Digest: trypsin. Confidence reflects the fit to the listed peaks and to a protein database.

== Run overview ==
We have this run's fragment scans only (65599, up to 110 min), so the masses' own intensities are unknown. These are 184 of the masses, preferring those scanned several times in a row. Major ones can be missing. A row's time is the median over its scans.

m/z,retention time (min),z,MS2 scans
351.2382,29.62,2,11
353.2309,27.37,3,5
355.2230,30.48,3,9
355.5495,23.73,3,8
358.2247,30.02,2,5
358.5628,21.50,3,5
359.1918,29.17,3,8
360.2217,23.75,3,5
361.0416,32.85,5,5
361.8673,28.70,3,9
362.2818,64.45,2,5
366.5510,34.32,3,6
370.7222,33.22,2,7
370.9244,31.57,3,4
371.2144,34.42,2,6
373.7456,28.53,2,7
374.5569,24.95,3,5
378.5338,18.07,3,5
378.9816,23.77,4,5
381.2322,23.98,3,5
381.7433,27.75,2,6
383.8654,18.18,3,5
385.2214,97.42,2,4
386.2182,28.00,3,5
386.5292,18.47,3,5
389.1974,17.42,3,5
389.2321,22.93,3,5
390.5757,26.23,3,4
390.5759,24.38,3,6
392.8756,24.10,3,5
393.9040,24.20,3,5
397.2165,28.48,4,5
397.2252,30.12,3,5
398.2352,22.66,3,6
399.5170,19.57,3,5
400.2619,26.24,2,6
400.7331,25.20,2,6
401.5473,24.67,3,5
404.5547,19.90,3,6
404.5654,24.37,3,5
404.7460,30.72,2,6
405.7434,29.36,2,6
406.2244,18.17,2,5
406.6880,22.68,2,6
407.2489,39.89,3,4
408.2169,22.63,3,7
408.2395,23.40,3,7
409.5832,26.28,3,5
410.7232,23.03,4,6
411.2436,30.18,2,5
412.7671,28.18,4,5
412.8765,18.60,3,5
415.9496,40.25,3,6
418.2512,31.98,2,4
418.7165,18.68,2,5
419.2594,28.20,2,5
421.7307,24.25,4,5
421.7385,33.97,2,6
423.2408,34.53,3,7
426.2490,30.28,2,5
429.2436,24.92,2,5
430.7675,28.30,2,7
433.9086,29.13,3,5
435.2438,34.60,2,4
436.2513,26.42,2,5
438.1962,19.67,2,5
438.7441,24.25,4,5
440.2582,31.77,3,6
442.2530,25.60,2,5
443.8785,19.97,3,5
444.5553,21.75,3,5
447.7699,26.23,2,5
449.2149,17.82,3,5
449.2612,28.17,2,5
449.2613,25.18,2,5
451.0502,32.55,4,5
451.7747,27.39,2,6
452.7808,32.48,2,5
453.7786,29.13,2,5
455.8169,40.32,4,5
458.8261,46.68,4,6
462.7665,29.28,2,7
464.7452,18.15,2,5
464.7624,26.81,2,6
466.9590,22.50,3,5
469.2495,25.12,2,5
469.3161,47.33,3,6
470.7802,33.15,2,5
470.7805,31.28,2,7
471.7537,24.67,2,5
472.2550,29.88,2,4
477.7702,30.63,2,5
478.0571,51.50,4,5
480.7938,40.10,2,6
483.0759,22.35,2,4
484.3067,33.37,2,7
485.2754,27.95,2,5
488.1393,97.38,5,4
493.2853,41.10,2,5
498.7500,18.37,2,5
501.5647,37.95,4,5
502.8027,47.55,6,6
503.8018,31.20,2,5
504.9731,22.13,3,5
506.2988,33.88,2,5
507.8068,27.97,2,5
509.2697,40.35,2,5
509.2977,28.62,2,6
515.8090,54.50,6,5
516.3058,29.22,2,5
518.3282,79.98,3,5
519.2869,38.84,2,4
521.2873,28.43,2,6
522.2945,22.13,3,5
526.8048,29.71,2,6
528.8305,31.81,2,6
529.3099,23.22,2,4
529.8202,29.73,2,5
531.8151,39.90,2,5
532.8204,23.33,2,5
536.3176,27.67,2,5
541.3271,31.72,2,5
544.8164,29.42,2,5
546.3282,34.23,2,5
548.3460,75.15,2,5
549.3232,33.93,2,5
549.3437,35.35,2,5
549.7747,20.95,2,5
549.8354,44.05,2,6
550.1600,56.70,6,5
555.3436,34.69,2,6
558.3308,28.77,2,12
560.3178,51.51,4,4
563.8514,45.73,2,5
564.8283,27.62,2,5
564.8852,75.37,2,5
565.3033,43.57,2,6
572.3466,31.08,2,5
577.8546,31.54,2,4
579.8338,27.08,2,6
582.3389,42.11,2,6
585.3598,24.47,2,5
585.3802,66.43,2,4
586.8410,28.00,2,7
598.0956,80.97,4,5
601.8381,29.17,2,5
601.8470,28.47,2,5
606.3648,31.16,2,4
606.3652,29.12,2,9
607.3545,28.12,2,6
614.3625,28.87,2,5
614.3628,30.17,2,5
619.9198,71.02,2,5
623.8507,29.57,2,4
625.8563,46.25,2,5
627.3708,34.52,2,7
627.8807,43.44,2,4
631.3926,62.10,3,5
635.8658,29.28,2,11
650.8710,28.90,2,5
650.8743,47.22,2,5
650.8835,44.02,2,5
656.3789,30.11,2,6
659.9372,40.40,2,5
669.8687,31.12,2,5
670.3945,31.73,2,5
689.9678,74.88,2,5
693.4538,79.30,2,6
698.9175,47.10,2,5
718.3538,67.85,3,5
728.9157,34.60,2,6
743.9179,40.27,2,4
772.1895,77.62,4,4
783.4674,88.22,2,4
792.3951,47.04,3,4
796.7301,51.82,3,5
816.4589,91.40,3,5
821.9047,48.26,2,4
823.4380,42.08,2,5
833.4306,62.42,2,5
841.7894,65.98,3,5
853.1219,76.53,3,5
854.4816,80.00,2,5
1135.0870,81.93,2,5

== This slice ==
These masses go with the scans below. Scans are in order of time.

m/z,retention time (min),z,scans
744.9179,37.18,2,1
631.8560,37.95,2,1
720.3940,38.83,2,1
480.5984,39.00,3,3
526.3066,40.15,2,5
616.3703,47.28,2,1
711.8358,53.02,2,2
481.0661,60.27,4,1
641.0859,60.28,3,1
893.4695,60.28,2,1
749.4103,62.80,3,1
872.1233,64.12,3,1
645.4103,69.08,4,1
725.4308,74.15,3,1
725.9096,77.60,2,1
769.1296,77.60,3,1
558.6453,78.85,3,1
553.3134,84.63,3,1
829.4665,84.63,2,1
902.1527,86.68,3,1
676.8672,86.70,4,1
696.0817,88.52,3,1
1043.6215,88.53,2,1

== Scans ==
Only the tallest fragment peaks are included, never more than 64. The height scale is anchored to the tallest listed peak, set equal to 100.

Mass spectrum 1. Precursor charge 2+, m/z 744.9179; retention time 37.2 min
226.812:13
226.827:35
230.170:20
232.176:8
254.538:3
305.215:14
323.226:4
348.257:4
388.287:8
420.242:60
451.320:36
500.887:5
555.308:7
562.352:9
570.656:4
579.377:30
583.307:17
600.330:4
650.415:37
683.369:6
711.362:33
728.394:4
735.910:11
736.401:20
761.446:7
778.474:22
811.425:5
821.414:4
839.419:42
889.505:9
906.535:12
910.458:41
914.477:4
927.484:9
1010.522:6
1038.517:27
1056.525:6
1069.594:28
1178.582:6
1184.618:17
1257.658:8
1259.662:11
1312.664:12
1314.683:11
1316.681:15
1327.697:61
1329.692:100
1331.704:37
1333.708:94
Potential peptides: {"(tmtpro)-DYQQAQK(tmtpro)": "confident"}
Interpreted peaks:
* 305.215 = tag ion
* 420.242 = b1+
* 451.320 = y1+
* 555.308 = a2+
* 562.352 = y2-NH3+
* 579.377 = y2+
* 583.307 = b2+
* 650.415 = y3+
* 683.369 = a3+
* 711.362 = b3+
* 735.910 = precursor-H2O++
* 736.401 = precursor-NH3++
* 761.446 = y4-NH3+
* 778.474 = y4+
* 811.425 = a4+
* 821.414 = b4-H2O+
* 839.419 = b4+
* 889.505 = y5-NH3+
* 906.535 = y5+
* 910.458 = b5+
* 1010.522 = a6+
* 1038.517 = b6+
* 1069.594 = y6+

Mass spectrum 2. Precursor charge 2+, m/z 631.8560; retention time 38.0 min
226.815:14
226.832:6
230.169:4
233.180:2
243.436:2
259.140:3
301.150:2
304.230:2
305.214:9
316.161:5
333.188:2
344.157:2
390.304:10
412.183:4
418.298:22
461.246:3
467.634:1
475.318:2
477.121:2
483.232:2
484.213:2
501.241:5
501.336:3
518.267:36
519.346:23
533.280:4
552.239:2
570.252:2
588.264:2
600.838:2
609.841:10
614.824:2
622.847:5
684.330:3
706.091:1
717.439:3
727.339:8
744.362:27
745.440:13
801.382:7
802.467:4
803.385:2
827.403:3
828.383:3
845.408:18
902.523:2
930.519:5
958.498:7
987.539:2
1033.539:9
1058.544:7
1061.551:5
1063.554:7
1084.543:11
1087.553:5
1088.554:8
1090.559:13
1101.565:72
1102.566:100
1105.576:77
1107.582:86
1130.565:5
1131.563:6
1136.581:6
Potential peptides: {"(tmtpro)-LTPEGQGTR": "confident"}
Interpreted peaks:
* 259.140 = y2-NH3+
* 305.214 = tag ion
* 316.161 = y3-NH3+
* 333.188 = y3+
* 344.157 = int. GQGT
* 390.304 = a1+
* 412.183 = int. PEGQ
* 418.298 = b1+
* 461.246 = y4+
* 501.241 = y5-NH3+
* 501.336 = b2-H2O+
* 518.267 = y5+
* 519.346 = b2+
* 570.252 = int. PEGQGT
* 622.847 = precursor-H2O++
* 727.339 = y7-NH3+
* 744.362 = y7+
* 745.440 = b4+
* 802.467 = b5+
* 827.403 = y8-H2O+
* 828.383 = y8-NH3+
* 845.408 = y8+
* 902.523 = a6+
* 930.519 = b6+
* 987.539 = b7+

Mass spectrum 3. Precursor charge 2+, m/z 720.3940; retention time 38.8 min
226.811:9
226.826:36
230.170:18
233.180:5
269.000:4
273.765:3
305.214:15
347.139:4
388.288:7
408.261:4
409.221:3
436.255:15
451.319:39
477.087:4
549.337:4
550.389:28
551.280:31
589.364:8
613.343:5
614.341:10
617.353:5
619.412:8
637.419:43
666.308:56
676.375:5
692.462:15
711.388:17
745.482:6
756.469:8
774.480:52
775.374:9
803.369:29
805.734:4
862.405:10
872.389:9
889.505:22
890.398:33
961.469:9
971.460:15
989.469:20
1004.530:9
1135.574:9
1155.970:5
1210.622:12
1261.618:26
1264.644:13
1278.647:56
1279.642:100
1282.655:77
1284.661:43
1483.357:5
Potential peptides: {"(tmtpro)-MDDHSVK(tmtpro)": "confident"}
Interpreted peaks:
* 305.214 = tag ion
* 408.261 = a1+
* 436.255 = b1+
* 451.319 = y1+
* 550.389 = y2+
* 551.280 = b2+
* 619.412 = y3-H2O+
* 637.419 = y3+
* 666.308 = b3+
* 711.388 = precursor-H2O++
* 756.469 = y4-H2O+
* 774.480 = y4+
* 775.374 = a4+
* 803.369 = b4+
* 862.405 = a5+
* 872.389 = b5-H2O+
* 889.505 = y5+
* 890.398 = b5+
* 961.469 = a6+
* 971.460 = b6-H2O+
* 989.469 = b6+
* 1004.530 = y6+

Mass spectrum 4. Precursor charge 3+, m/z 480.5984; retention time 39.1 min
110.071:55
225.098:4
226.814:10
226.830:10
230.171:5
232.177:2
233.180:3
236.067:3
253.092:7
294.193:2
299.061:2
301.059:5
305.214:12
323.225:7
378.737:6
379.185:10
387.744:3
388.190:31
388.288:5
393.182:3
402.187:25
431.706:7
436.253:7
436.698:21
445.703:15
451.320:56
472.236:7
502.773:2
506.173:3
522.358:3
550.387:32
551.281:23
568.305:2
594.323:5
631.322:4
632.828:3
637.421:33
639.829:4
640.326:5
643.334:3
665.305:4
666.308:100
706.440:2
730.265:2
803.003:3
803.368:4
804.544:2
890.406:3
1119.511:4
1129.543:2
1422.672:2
Same neutral mass as scan 3, at another charge and at about the same time. The peaks in common include that scan's b1+, b2+, b3+, b4+, b5+, y1+, y2+ and y3+.
Potential peptides: {"(tmtpro)-MDDHSVK(tmtpro)": "confident"}
Interpreted peaks:
* 110.071 = imm(H)
* 225.098 = int. HS
* 253.092 = int. DH
* 305.214 = tag ion
* 378.737 = y4-H2O++
* 387.744 = y4++
* 393.182 = b4-H2O++
* 402.187 = b4++
* 436.253 = b1+
* 436.698 = b5-H2O++
* 445.703 = b5++
* 451.320 = y1+
* 502.773 = y6++
* 550.387 = y2+
* 551.281 = b2+
* 637.421 = y3+
* 666.308 = b3+
* 803.368 = b4+
* 890.406 = b5+

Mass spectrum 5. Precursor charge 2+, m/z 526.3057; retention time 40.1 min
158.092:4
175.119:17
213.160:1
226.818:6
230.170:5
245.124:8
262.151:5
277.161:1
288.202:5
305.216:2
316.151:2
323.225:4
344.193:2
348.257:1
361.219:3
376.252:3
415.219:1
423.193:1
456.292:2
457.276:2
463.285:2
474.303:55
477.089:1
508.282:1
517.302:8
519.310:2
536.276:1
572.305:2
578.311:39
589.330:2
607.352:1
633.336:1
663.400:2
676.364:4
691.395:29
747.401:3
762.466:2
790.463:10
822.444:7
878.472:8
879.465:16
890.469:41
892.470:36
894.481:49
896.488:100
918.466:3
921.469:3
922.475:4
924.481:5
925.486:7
Potential peptides: {"(tmtpro)-ASDLVSR": "confident"}
Interpreted peaks:
* 158.092 = y1-NH3+
* 175.119 = y1+
* 245.124 = y2-NH3+
* 262.151 = y2+
* 305.216 = tag ion
* 316.151 = int. SDL
* 344.193 = y3-NH3+
* 348.257 = a1+
* 361.219 = y3+
* 376.252 = b1+
* 415.219 = int. SDLV
* 456.292 = y4-H2O+
* 457.276 = y4-NH3+
* 463.285 = b2+
* 474.303 = y4+
* 517.302 = precursor-H2O++
* 572.305 = y5-NH3+
* 578.311 = b3+
* 589.330 = y5+
* 663.400 = a4+
* 676.364 = y6+
* 691.395 = b4+
* 762.466 = a5+
* 790.463 = b5+

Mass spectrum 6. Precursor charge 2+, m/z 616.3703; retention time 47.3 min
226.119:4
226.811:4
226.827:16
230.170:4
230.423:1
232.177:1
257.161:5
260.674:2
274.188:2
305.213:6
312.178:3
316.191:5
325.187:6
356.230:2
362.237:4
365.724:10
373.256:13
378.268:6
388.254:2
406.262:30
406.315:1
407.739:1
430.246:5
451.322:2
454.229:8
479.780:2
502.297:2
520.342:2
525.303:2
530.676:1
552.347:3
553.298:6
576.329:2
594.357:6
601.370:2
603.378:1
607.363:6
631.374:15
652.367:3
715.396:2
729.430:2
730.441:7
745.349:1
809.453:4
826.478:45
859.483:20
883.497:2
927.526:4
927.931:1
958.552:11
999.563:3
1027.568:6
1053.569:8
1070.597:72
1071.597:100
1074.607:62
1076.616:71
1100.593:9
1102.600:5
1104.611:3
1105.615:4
Potential peptides: {"(tmtpro)-TPQVEVVR": "confident"}
Interpreted peaks:
* 257.161 = y2-NH3+
* 274.188 = y2+
* 305.213 = tag ion
* 325.187 = int. PQV
* 356.230 = y3-NH3+
* 373.256 = y3+
* 378.268 = a1+
* 406.262 = b1+
* 454.229 = int. PQVE
* 502.297 = y4+
* 553.298 = int. PQVEV
* 601.370 = y5+
* 603.378 = a3+
* 607.363 = precursor-H2O++
* 631.374 = b3+
* 652.367 = int. PQVEVV
* 729.430 = y6+
* 730.441 = b4+
* 809.453 = y7-NH3+
* 826.478 = y7+
* 859.483 = b5+
* 958.552 = b6+

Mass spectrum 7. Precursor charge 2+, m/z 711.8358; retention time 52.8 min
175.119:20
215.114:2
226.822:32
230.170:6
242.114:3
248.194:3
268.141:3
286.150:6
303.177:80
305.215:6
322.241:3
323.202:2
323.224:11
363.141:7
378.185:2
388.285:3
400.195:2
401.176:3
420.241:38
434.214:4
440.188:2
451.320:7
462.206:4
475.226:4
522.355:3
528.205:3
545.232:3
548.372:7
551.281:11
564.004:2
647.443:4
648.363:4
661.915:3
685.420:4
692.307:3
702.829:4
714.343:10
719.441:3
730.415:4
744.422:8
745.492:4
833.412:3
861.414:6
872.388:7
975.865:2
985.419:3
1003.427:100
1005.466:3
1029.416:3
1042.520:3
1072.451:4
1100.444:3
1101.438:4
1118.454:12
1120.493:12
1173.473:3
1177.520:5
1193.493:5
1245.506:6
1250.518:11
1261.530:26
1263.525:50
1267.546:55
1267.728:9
Potential peptides: {"(tmtpro)-N(deam)MYFSGDGAR": "confident"}
Interpreted peaks:
* 175.119 = y1+
* 286.150 = y3-NH3+
* 303.177 = y3+
* 305.215 = tag ion
* 400.195 = y4-H2O+
* 401.176 = y4-NH3+
* 420.241 = b1+
* 475.226 = y5+
* 545.232 = y6-NH3+
* 551.281 = b2+
* 702.829 = precursor-H2O++
* 714.343 = b3+
* 833.412 = a4+
* 861.414 = b4+
* 872.388 = y8+
* 985.419 = y9-H2O+
* 1003.427 = y9+
* 1005.466 = b6+
* 1120.493 = b7+
* 1177.520 = b8+

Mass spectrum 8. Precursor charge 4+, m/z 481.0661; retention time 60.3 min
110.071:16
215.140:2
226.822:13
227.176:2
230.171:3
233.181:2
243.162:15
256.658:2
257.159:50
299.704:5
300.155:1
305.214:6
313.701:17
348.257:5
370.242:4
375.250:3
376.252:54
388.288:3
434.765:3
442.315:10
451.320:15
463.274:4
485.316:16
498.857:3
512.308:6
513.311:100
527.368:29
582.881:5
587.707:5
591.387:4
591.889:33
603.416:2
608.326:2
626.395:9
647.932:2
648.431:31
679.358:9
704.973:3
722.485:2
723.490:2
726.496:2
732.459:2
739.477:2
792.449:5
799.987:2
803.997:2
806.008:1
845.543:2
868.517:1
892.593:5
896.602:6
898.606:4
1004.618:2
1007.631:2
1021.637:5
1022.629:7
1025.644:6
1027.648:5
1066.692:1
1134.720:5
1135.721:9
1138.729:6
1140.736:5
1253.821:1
Potential peptides: {"(tmtpro)-AHILEGLK(tmtpro)K(tmtpro)": "confident"}
Interpreted peaks:
* 110.071 = imm(H)
* 227.176 = int. IL
* 257.159 = b2++
* 300.155 = int. LEG
* 305.214 = tag ion
* 313.701 = b3++
* 348.257 = a1+
* 370.242 = b4++
* 376.252 = b1+
* 434.765 = b5++
* 442.315 = y2++
* 451.320 = y1+
* 463.274 = b6++
* 485.316 = a2+
* 498.857 = y3++
* 513.311 = b2+
* 527.368 = y4++
* 582.881 = y5-H2O++
* 591.889 = y5++
* 603.416 = int. GLK(tmtpro)
* 626.395 = b3+
* 648.431 = y6++
* 704.973 = y7++
* 732.459 = int. EGLK(tmtpro)
* 739.477 = b4+
* 868.517 = b5+

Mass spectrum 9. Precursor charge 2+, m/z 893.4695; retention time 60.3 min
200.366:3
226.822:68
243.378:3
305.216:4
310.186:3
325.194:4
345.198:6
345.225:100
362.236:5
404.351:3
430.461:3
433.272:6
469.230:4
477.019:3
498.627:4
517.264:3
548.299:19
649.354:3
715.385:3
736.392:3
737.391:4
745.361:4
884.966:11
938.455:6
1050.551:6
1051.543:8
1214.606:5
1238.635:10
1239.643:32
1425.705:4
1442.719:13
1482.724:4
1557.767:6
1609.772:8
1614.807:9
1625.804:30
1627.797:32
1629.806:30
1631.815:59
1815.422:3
Potential peptides: {"(tmtpro)-GADTSNSIYIDGIR": "confident"}
Interpreted peaks:
* 305.216 = tag ion
* 345.225 = y3+
* 362.236 = b1+
* 433.272 = b2+
* 517.264 = y9-NH3++
* 548.299 = b3+
* 649.354 = b4+
* 884.966 = precursor-NH3++
* 1050.551 = b8+
* 1238.635 = y11+

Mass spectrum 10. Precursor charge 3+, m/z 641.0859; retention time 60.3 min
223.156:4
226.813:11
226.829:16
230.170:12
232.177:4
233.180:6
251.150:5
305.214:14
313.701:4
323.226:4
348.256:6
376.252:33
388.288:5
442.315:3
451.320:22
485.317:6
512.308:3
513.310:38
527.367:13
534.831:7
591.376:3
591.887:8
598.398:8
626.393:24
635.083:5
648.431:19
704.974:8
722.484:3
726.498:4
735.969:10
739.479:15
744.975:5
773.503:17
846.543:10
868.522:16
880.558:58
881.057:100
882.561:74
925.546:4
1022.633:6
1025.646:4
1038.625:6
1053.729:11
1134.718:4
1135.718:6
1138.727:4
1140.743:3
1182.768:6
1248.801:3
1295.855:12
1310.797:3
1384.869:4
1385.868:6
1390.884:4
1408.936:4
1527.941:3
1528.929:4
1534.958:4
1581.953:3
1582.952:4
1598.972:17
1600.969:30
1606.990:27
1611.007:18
The same neutral mass as scan 8, at another charge and at about the same time. Recurring here: that scan's b4+, b5+, y1+, y2++, y4++, y5++, y6++ and y7++.
Potential peptides: {"(tmtpro)-AHILEGLK(tmtpro)K(tmtpro)": "confident"}
Interpreted peaks:
* 305.214 = tag ion
* 313.701 = b3++
* 348.256 = a1+
* 376.252 = b1+
* 442.315 = y2++
* 451.320 = y1+
* 485.317 = a2+
* 513.310 = b2+
* 527.367 = y4++
* 591.887 = y5++
* 598.398 = a3+
* 626.393 = b3+
* 635.083 = precursor-H2O+++
* 648.431 = y6++
* 704.974 = y7++
* 735.969 = b8++
* 739.479 = b4+
* 773.503 = y8++
* 868.522 = b5+
* 925.546 = b6+
* 1038.625 = b7+
* 1053.729 = y4+
* 1182.768 = y5+
* 1295.855 = y6+
* 1408.936 = y7+

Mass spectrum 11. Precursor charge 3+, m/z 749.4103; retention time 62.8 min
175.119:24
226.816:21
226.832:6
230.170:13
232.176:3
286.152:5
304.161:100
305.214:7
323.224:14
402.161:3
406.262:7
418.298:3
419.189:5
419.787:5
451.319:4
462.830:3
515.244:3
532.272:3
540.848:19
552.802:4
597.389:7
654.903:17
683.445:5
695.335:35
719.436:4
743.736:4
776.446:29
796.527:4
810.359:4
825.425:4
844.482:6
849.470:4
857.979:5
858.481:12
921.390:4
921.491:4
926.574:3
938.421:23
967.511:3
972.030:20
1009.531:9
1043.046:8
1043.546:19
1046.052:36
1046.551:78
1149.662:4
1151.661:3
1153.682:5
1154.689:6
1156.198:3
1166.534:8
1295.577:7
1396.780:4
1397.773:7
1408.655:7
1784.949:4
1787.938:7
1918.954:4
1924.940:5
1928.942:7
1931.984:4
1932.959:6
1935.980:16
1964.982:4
Potential peptides: {"(tmtpro)-TK(tmtpro)IELDQDYIDER": "confident"}
Interpreted peaks:
* 175.119 = y1+
* 286.152 = y2-H2O+
* 304.161 = y2+
* 305.214 = tag ion
* 402.161 = y3-NH3+
* 406.262 = b1+
* 419.189 = y3+
* 419.787 = b2++
* 515.244 = y4-NH3+
* 532.272 = y4+
* 540.848 = b4++
* 597.389 = b5++
* 654.903 = b6++
* 695.335 = y5+
* 743.736 = precursor-NH3+++
* 776.446 = b8++
* 810.359 = y6+
* 849.470 = b9-NH3++
* 857.979 = b9++
* 921.390 = y7-NH3+
* 938.421 = y7+
* 972.030 = b11++
* 1166.534 = y9+
* 1295.577 = y10+
* 1408.655 = y11+

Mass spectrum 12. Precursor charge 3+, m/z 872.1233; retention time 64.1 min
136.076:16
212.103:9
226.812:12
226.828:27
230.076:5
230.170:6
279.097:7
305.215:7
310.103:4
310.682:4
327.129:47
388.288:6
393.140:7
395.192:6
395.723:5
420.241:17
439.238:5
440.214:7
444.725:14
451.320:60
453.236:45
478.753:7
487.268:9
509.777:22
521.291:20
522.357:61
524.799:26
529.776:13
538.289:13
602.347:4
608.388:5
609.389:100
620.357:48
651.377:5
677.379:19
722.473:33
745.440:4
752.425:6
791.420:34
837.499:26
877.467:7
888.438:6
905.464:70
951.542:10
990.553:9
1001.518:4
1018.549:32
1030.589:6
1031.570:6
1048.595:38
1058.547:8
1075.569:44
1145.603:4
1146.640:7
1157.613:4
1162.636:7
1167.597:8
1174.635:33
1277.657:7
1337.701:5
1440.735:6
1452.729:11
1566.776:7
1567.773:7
Potential peptides: {"(tmtpro)-DTVGNNIGVYDNPNDLSAK(tmtpro)": "confident"}
Interpreted peaks:
* 136.076 = imm(Y)
* 212.103 = int. NP
* 230.076 = int. DN
* 279.097 = int. YD
* 305.215 = tag ion
* 327.129 = int. DNP
* 393.140 = int. YDN
* 420.241 = b1+
* 440.214 = int. PNDL
* 451.320 = y1+
* 521.291 = b2+
* 522.357 = y2+
* 524.799 = y7++
* 602.347 = b3-H2O+
* 609.389 = y3+
* 620.357 = b3+
* 677.379 = b4+
* 722.473 = y4+
* 791.420 = b5+
* 837.499 = y5+
* 877.467 = a6+
* 888.438 = b6-NH3+
* 905.464 = b6+
* 951.542 = y6+
* 990.553 = a7+
* 1001.518 = b7-NH3+
* 1018.549 = b7+
* 1030.589 = y7-H2O+
* 1031.570 = y7-NH3+
* 1048.595 = y7+
* 1058.547 = b8-NH3+
* 1075.569 = b8+
* 1145.603 = y8-NH3+
* 1146.640 = a9+
* 1157.613 = b9-NH3+
* 1162.636 = y8+
* 1174.635 = b9+
* 1277.657 = y9+
* 1337.701 = b10+
* 1440.735 = y10+
* 1452.729 = b11+
* 1566.776 = b12+
* 1567.773 = b12+ 13C

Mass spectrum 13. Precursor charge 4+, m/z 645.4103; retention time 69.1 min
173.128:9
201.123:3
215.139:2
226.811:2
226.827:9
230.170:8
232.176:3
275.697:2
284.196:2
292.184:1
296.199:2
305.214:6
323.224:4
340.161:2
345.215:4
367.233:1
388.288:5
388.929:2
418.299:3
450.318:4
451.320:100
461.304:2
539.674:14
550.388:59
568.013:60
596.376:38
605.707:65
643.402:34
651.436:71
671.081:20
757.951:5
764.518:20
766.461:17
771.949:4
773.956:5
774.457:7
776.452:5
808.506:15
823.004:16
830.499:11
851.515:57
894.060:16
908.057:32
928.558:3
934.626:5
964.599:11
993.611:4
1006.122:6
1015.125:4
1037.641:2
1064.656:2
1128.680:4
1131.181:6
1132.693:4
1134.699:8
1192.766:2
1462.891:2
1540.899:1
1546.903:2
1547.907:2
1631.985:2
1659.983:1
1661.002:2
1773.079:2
Potential peptides: {"(tmtpro)-LRDAK(tmtpro)PQGGIGLLTVK(tmtpro)": "confident"}
Interpreted peaks:
* 173.128 = int. TV-CO
* 201.123 = int. TV
* 215.139 = int. LT
* 275.697 = y2++
* 284.196 = int. IGL
* 305.214 = tag ion
* 340.161 = int. PQGG
* 345.215 = b3++
* 418.299 = b1+
* 451.320 = y1+
* 550.388 = y2+
* 568.013 = b11+++
* 605.707 = b12+++
* 643.402 = b13+++
* 651.436 = y3+
* 757.951 = b9-NH3++
* 764.518 = y4+
* 766.461 = b9++
* 823.004 = b10++
* 851.515 = b11++
* 908.057 = b12++
* 934.626 = y6+
* 964.599 = b13++
* 1006.122 = b14-H2O++
* 1015.125 = b14++
* 1064.656 = b15++
* 1192.766 = b5+

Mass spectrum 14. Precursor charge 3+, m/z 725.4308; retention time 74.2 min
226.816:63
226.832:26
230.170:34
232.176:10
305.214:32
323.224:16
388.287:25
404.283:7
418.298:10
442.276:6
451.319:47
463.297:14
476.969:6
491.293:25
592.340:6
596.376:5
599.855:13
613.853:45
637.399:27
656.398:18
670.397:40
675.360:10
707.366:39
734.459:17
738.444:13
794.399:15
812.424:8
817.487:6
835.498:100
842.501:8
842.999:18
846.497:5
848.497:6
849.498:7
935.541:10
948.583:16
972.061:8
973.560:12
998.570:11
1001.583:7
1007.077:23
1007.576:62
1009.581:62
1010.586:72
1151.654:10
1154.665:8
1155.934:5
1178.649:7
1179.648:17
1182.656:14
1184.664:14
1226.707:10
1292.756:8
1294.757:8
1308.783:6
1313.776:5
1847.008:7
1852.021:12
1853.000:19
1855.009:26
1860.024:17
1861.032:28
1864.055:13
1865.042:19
Potential peptides: {"(tmtpro)-WTDSK(tmtpro)LPTWK(tmtpro)": "confident"}
Interpreted peaks:
* 305.214 = tag ion
* 451.319 = y1+
* 463.297 = a1+
* 491.293 = b1+
* 592.340 = b2+
* 613.853 = b5++
* 637.399 = y2+
* 670.397 = b6++
* 707.366 = b3+
* 734.459 = y7++
* 738.444 = y3+
* 794.399 = b4+
* 817.487 = y4-H2O+
* 835.498 = y4+
* 842.501 = y9++
* 948.583 = y5+
* 1226.707 = b5+

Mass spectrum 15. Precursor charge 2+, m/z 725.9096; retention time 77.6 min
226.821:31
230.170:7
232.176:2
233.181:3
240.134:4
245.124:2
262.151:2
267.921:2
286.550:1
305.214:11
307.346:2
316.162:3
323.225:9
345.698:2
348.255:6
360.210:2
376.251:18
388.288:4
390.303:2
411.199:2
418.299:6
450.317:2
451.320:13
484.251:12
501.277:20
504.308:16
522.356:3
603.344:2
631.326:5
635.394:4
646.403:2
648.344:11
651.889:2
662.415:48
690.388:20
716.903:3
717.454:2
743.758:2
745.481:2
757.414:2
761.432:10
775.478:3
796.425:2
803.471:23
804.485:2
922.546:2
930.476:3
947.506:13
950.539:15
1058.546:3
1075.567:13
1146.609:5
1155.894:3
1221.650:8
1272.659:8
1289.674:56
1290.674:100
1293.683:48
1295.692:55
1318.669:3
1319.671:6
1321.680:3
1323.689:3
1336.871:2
Potential peptides: {"(tmtpro)-AQWLFPAASR": "confident"}
Interpreted peaks:
* 240.134 = int. PAA
* 245.124 = y2-NH3+
* 262.151 = y2+
* 305.214 = tag ion
* 316.162 = y3-NH3+
* 348.255 = a1+
* 376.251 = b1+
* 484.251 = y5-NH3+
* 501.277 = y5+
* 504.308 = b2+
* 631.326 = y6-NH3+
* 648.344 = y6+
* 690.388 = b3+
* 716.903 = precursor-H2O++
* 761.432 = y7+
* 775.478 = a4+
* 803.471 = b4+
* 922.546 = a5+
* 930.476 = y8-NH3+
* 947.506 = y8+
* 950.539 = b5+
* 1058.546 = y9-NH3+
* 1075.567 = y9+

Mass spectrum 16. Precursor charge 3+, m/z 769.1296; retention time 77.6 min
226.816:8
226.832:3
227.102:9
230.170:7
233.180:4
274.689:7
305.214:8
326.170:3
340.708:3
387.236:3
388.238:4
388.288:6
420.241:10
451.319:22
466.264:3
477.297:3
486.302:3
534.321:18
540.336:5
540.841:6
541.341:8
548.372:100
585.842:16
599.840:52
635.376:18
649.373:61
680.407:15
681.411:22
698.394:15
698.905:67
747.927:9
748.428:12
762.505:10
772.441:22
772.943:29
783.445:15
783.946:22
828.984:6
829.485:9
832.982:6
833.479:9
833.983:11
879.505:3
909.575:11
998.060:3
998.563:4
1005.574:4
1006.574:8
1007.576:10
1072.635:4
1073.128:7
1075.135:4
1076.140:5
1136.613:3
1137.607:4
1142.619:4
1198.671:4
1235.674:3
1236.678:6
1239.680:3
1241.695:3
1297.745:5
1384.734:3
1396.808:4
Potential peptides: {"(tmtpro)-DK(tmtpro)TNMVVFLTPK(tmtpro)": "confident"}
Interpreted peaks:
* 274.689 = y2++
* 305.214 = tag ion
* 420.241 = b1+
* 451.319 = y1+
* 477.297 = b3++
* 534.321 = b4++
* 548.372 = y2+
* 599.840 = b5++
* 649.373 = b6++
* 698.905 = b7++
* 762.505 = y4+
* 772.441 = b8++
* 772.943 = b8++ 13C
* 828.984 = b9++
* 829.485 = b9++ 13C
* 879.505 = b10++
* 909.575 = y5+
* 1198.671 = b5+
* 1297.745 = b6+
* 1396.808 = b7+

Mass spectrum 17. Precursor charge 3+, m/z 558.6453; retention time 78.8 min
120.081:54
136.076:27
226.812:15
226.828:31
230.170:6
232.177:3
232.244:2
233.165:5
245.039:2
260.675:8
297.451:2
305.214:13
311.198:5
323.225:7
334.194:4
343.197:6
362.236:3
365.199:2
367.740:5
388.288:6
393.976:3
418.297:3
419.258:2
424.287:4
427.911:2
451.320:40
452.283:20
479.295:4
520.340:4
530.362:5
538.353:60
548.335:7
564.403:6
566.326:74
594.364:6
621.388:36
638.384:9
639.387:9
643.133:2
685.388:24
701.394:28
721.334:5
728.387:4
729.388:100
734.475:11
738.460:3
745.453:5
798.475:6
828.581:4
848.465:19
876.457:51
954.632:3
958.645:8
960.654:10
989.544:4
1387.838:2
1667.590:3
Potential peptides: {"(tmtpro)-FNYFIM(ox)SK(tmtpro)": "confident"}
Interpreted peaks:
* 120.081 = imm(F)
* 136.076 = imm(Y)
* 260.675 = y2-H2O++
* 305.214 = tag ion
* 311.198 = y3-CH4SO++
* 334.194 = y3-H2O++
* 343.197 = y3++
* 424.287 = a1+
* 451.320 = y1+
* 452.283 = b1+
* 520.340 = y2-H2O+
* 538.353 = y2+
* 566.326 = b2+
* 621.388 = y3-CH4SO+
* 685.388 = y3+
* 701.394 = a3+
* 729.388 = b3+
* 734.475 = y4-CH4SO+
* 798.475 = y4+
* 848.465 = a4+
* 876.457 = b4+
* 989.544 = b5+

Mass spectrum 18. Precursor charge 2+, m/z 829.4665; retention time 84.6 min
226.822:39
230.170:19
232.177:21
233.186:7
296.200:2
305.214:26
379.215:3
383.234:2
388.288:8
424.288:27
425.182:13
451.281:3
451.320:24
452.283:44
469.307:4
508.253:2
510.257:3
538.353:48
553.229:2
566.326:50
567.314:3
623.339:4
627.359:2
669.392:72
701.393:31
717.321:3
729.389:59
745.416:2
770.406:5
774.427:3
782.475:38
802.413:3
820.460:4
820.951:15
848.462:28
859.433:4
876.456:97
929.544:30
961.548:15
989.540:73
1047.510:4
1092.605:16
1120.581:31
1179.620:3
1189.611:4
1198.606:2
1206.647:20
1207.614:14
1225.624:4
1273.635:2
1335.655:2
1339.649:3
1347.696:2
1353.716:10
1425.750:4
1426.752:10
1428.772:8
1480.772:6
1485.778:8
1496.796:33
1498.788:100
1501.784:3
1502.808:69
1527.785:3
Against scan 17, the neutral mass is about 16.00 Da lighter. Recurring here: that scan's b1+, b2+, b3+, b4+, b5+, y1+ and y2+. Moved by the same mass: that scan's y3+ to 669.392, y4+ to 782.475.
Potential peptides: {"(tmtpro)-FNYFIMSK(tmtpro)": "confident"}
Interpreted peaks:
* 305.214 = tag ion
* 424.288 = a1+
* 425.182 = int. NYF
* 451.320 = y1+
* 452.283 = b1+
* 538.353 = y2+
* 566.326 = b2+
* 669.392 = y3+
* 701.393 = a3+
* 729.389 = b3+
* 782.475 = y4+
* 820.460 = precursor-H2O++
* 820.951 = precursor-NH3++
* 848.462 = a4+
* 859.433 = b4-NH3+
* 876.456 = b4+
* 929.544 = y5+
* 961.548 = a5+
* 989.540 = b5+
* 1092.605 = y6+
* 1120.581 = b6+
* 1179.620 = a7+
* 1189.611 = b7-H2O+
* 1206.647 = y7+
* 1207.614 = b7+

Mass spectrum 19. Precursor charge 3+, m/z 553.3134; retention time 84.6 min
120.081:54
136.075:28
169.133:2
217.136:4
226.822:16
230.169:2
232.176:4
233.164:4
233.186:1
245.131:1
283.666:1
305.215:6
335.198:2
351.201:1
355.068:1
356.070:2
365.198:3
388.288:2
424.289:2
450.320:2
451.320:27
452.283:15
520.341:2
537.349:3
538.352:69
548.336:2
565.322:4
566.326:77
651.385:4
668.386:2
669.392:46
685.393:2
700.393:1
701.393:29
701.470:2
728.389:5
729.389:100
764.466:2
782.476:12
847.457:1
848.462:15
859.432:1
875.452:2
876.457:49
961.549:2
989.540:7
The same neutral mass as scan 18, in a different charge state and at about the same time. Shared peaks include that scan's b2+, b3+, b4+, b5+, y1+, y2+, y3+ and y4+.
Potential peptides: {"(tmtpro)-FNYFIMSK(tmtpro)": "confident"}
Interpreted peaks:
* 120.081 = imm(F)
* 136.075 = imm(Y)
* 217.136 = int. IM-CO
* 245.131 = int. IM
* 305.215 = tag ion
* 335.198 = y3++
* 424.289 = a1+
* 451.320 = y1+
* 452.283 = b1+
* 520.341 = y2-H2O+
* 538.352 = y2+
* 566.326 = b2+
* 651.385 = y3-H2O+
* 669.392 = y3+
* 701.393 = a3+
* 729.389 = b3+
* 764.466 = y4-H2O+
* 782.476 = y4+
* 848.462 = a4+
* 859.432 = b4-NH3+
* 876.457 = b4+
* 961.549 = a5+
* 989.540 = b5+

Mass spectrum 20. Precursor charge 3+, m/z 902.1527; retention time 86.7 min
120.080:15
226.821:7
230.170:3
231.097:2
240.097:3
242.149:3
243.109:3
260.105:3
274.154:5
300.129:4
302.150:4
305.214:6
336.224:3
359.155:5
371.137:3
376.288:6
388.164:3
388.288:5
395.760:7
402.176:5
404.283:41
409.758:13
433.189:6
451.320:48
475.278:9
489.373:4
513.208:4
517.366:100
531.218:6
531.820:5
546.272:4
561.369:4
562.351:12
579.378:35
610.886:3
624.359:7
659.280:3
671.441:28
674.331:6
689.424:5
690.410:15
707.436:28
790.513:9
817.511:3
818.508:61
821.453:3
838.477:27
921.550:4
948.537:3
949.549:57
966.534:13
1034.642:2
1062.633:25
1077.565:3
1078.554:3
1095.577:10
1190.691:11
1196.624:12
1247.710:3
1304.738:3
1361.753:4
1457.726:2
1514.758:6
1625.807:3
Potential peptides: {"(tmtpro)-VIPGFMIQGGGFTEQMQQK(tmtpro)": "confident"}
Interpreted peaks:
* 120.080 = imm(F)
* 231.097 = int. TE
* 242.149 = int. IQ
* 243.109 = int. QGG
* 260.105 = int. QM
* 300.129 = int. QGGG
* 302.150 = int. PGF
* 305.214 = tag ion
* 359.155 = int. TEQ
* 376.288 = a1+
* 388.164 = int. QMQ
* 404.283 = b1+
* 433.189 = int. PGFM
* 451.320 = y1+
* 489.373 = a2+
* 517.366 = b2+
* 546.272 = int. PGFMI
* 561.369 = y2-H2O+
* 562.351 = y2-NH3+
* 579.378 = y2+
* 671.441 = b4+
* 674.331 = int. PGFMIQ
* 689.424 = y3-H2O+
* 690.410 = y3-NH3+
* 707.436 = y3+
* 790.513 = a5+
* 818.508 = b5+
* 821.453 = y4-NH3+
* 838.477 = y4+
* 921.550 = a6+
* 949.549 = b6+
* 966.534 = y5+
* 1034.642 = a7+
* 1062.633 = b7+
* 1077.565 = y6-H2O+
* 1078.554 = y6-NH3+
* 1095.577 = y6+
* 1190.691 = b8+
* 1196.624 = y7+
* 1247.710 = b9+
* 1304.738 = b10+
* 1361.753 = b11+
* 1457.726 = y10+
* 1514.758 = y11+

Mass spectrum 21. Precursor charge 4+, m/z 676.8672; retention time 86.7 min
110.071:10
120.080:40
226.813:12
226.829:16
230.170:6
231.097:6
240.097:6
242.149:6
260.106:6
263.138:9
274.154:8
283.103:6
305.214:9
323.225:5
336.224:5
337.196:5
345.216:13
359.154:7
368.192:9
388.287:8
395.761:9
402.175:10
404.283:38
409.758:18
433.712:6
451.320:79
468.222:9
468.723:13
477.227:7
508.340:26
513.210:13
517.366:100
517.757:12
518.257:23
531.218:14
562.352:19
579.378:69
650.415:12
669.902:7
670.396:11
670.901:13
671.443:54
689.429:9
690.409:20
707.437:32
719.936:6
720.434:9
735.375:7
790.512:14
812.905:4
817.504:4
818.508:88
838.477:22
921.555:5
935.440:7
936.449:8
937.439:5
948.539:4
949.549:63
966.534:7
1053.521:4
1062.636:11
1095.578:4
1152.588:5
Same neutral mass as scan 20, in a different charge state and at about the same time. Recurring here: that scan's b6+, b7+, y1+, y2+, y3+, y4+, y5+ and y6+.
Potential peptides: {"(tmtpro)-VIPGFMIQGGGFTEQMQQK(tmtpro)": "confident"}
Interpreted peaks:
* 120.080 = imm(F)
* 231.097 = int. TE
* 242.149 = int. IQ
* 260.106 = int. QM
* 305.214 = tag ion
* 359.154 = int. TEQ
* 404.283 = b1+
* 451.320 = y1+
* 517.366 = b2+
* 562.352 = y2-NH3+
* 579.378 = y2+
* 671.443 = b4+
* 689.429 = y3-H2O+
* 690.409 = y3-NH3+
* 707.437 = y3+
* 790.512 = a5+
* 812.905 = y12-H2O++
* 818.508 = b5+
* 838.477 = y4+
* 921.555 = a6+
* 949.549 = b6+
* 966.534 = y5+
* 1062.636 = b7+
* 1095.578 = y6+

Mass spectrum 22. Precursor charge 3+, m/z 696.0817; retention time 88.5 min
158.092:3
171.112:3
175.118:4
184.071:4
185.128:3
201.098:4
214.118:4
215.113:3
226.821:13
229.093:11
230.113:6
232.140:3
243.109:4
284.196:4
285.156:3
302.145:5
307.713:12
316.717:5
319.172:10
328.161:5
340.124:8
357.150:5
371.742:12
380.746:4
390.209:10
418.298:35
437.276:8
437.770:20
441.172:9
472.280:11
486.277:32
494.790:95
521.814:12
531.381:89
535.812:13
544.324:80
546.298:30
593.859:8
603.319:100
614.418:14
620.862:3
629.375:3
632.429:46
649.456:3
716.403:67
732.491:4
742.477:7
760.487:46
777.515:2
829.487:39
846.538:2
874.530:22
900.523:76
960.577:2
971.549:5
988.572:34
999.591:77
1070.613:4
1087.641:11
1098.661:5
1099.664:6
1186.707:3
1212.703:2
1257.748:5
Potential peptides: {"(tmtpro)-LITQNNVVAIIGGVASGR": "confident"}
Interpreted peaks:
* 158.092 = y1-NH3+
* 171.112 = int. VA
* 175.118 = y1+
* 185.128 = int. AI
* 201.098 = int. NN-CO
* 214.118 = int. NV
* 215.113 = y2-NH3+
* 229.093 = int. NN
* 230.113 = int. TQ
* 232.140 = y2+
* 243.109 = int. QN
* 284.196 = int. VAI
* 285.156 = int. GGVA
* 302.145 = y3-NH3+
* 319.172 = y3+
* 328.161 = int. NNV
* 357.150 = int. QNN
* 390.209 = y4+
* 418.298 = b1+
* 531.381 = b2+
* 546.298 = y6+
* 603.319 = y7+
* 614.418 = b3-H2O+
* 632.429 = b3+
* 716.403 = y8+
* 732.491 = a4+
* 742.477 = b4-H2O+
* 760.487 = b4+
* 829.487 = y9+
* 846.538 = a5+
* 874.530 = b5+
* 900.523 = y10+
* 960.577 = a6+
* 971.549 = b6-NH3+
* 988.572 = b6+
* 999.591 = y11+
* 1070.613 = b7-NH3+
* 1087.641 = b7+
* 1098.661 = y12+
* 1099.664 = y12+ 13C
* 1186.707 = b8+
* 1212.703 = y13+
* 1257.748 = b9+

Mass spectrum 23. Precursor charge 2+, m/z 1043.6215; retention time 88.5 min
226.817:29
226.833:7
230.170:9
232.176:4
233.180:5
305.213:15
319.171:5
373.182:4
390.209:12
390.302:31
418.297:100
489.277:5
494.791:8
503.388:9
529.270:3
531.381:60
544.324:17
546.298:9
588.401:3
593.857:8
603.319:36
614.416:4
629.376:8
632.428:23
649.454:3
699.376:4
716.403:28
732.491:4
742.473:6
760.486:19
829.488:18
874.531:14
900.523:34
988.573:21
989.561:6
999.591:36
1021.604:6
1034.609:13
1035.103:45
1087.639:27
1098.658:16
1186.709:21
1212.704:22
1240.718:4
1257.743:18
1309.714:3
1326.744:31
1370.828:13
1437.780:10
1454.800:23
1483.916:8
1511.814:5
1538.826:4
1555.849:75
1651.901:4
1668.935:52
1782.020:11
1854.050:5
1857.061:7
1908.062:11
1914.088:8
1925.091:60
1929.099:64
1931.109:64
Same neutral mass as scan 22, in a different charge state and at about the same time. The peaks in common include scan 22's y6+, y7+, y8+, y9+, y10+, y11+, y12+ and y13+.
Potential peptides: {"(tmtpro)-LITQNNVVAIIGGVASGR": "confident"}
Interpreted peaks:
* 305.213 = tag ion
* 319.171 = y3+
* 373.182 = y4-NH3+
* 390.209 = y4+
* 390.302 = a1+
* 418.297 = b1+
* 489.277 = y5+
* 503.388 = a2+
* 529.270 = y6-NH3+
* 531.381 = b2+
* 546.298 = y6+
* 603.319 = y7+
* 614.416 = b3-H2O+
* 632.428 = b3+
* 699.376 = y8-NH3+
* 716.403 = y8+
* 732.491 = a4+
* 742.473 = b4-H2O+
* 760.486 = b4+
* 829.488 = y9+
* 874.531 = b5+
* 900.523 = y10+
* 988.573 = b6+
* 999.591 = y11+
* 1034.609 = precursor-H2O++
* 1035.103 = precursor-NH3++
* 1087.639 = b7+
* 1098.658 = y12+
* 1186.709 = b8+
* 1212.704 = y13+
* 1240.718 = b9-NH3+
* 1257.743 = b9+
* 1309.714 = y14-NH3+
* 1326.744 = y14+
* 1370.828 = b10+
* 1437.780 = y15-NH3+
* 1454.800 = y15+
* 1483.916 = b11+
* 1538.826 = y16-NH3+
* 1555.849 = y16+
* 1651.901 = y17-NH3+
* 1668.935 = y17+

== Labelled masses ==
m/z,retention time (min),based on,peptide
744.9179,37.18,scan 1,(tmtpro)-DYQQAQK(tmtpro)
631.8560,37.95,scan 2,(tmtpro)-LTPEGQGTR
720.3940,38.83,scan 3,(tmtpro)-MDDHSVK(tmtpro)
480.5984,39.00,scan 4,(tmtpro)-MDDHSVK(tmtpro)
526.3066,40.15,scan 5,(tmtpro)-ASDLVSR
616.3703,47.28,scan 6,(tmtpro)-TPQVEVVR
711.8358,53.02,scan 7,(tmtpro)-N(deam)MYFSGDGAR
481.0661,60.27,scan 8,(tmtpro)-AHILEGLK(tmtpro)K(tmtpro)
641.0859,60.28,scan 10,(tmtpro)-AHILEGLK(tmtpro)K(tmtpro)
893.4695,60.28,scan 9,(tmtpro)-GADTSNSIYIDGIR
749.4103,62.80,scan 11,(tmtpro)-TK(tmtpro)IELDQDYIDER
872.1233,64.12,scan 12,(tmtpro)-DTVGNNIGVYDNPNDLSAK(tmtpro)
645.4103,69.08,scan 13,(tmtpro)-LRDAK(tmtpro)PQGGIGLLTVK(tmtpro)
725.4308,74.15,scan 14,(tmtpro)-WTDSK(tmtpro)LPTWK(tmtpro)
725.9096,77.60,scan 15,(tmtpro)-AQWLFPAASR
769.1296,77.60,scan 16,(tmtpro)-DK(tmtpro)TNMVVFLTPK(tmtpro)
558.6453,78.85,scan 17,(tmtpro)-FNYFIM(ox)SK(tmtpro)
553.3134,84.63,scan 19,(tmtpro)-FNYFIMSK(tmtpro)
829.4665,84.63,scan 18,(tmtpro)-FNYFIMSK(tmtpro)
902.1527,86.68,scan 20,(tmtpro)-VIPGFMIQGGGFTEQMQQK(tmtpro)
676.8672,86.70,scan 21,(tmtpro)-VIPGFMIQGGGFTEQMQQK(tmtpro)
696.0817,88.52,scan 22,(tmtpro)-LITQNNVVAIIGGVASGR
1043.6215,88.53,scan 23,(tmtpro)-LITQNNVVAIIGGVASGR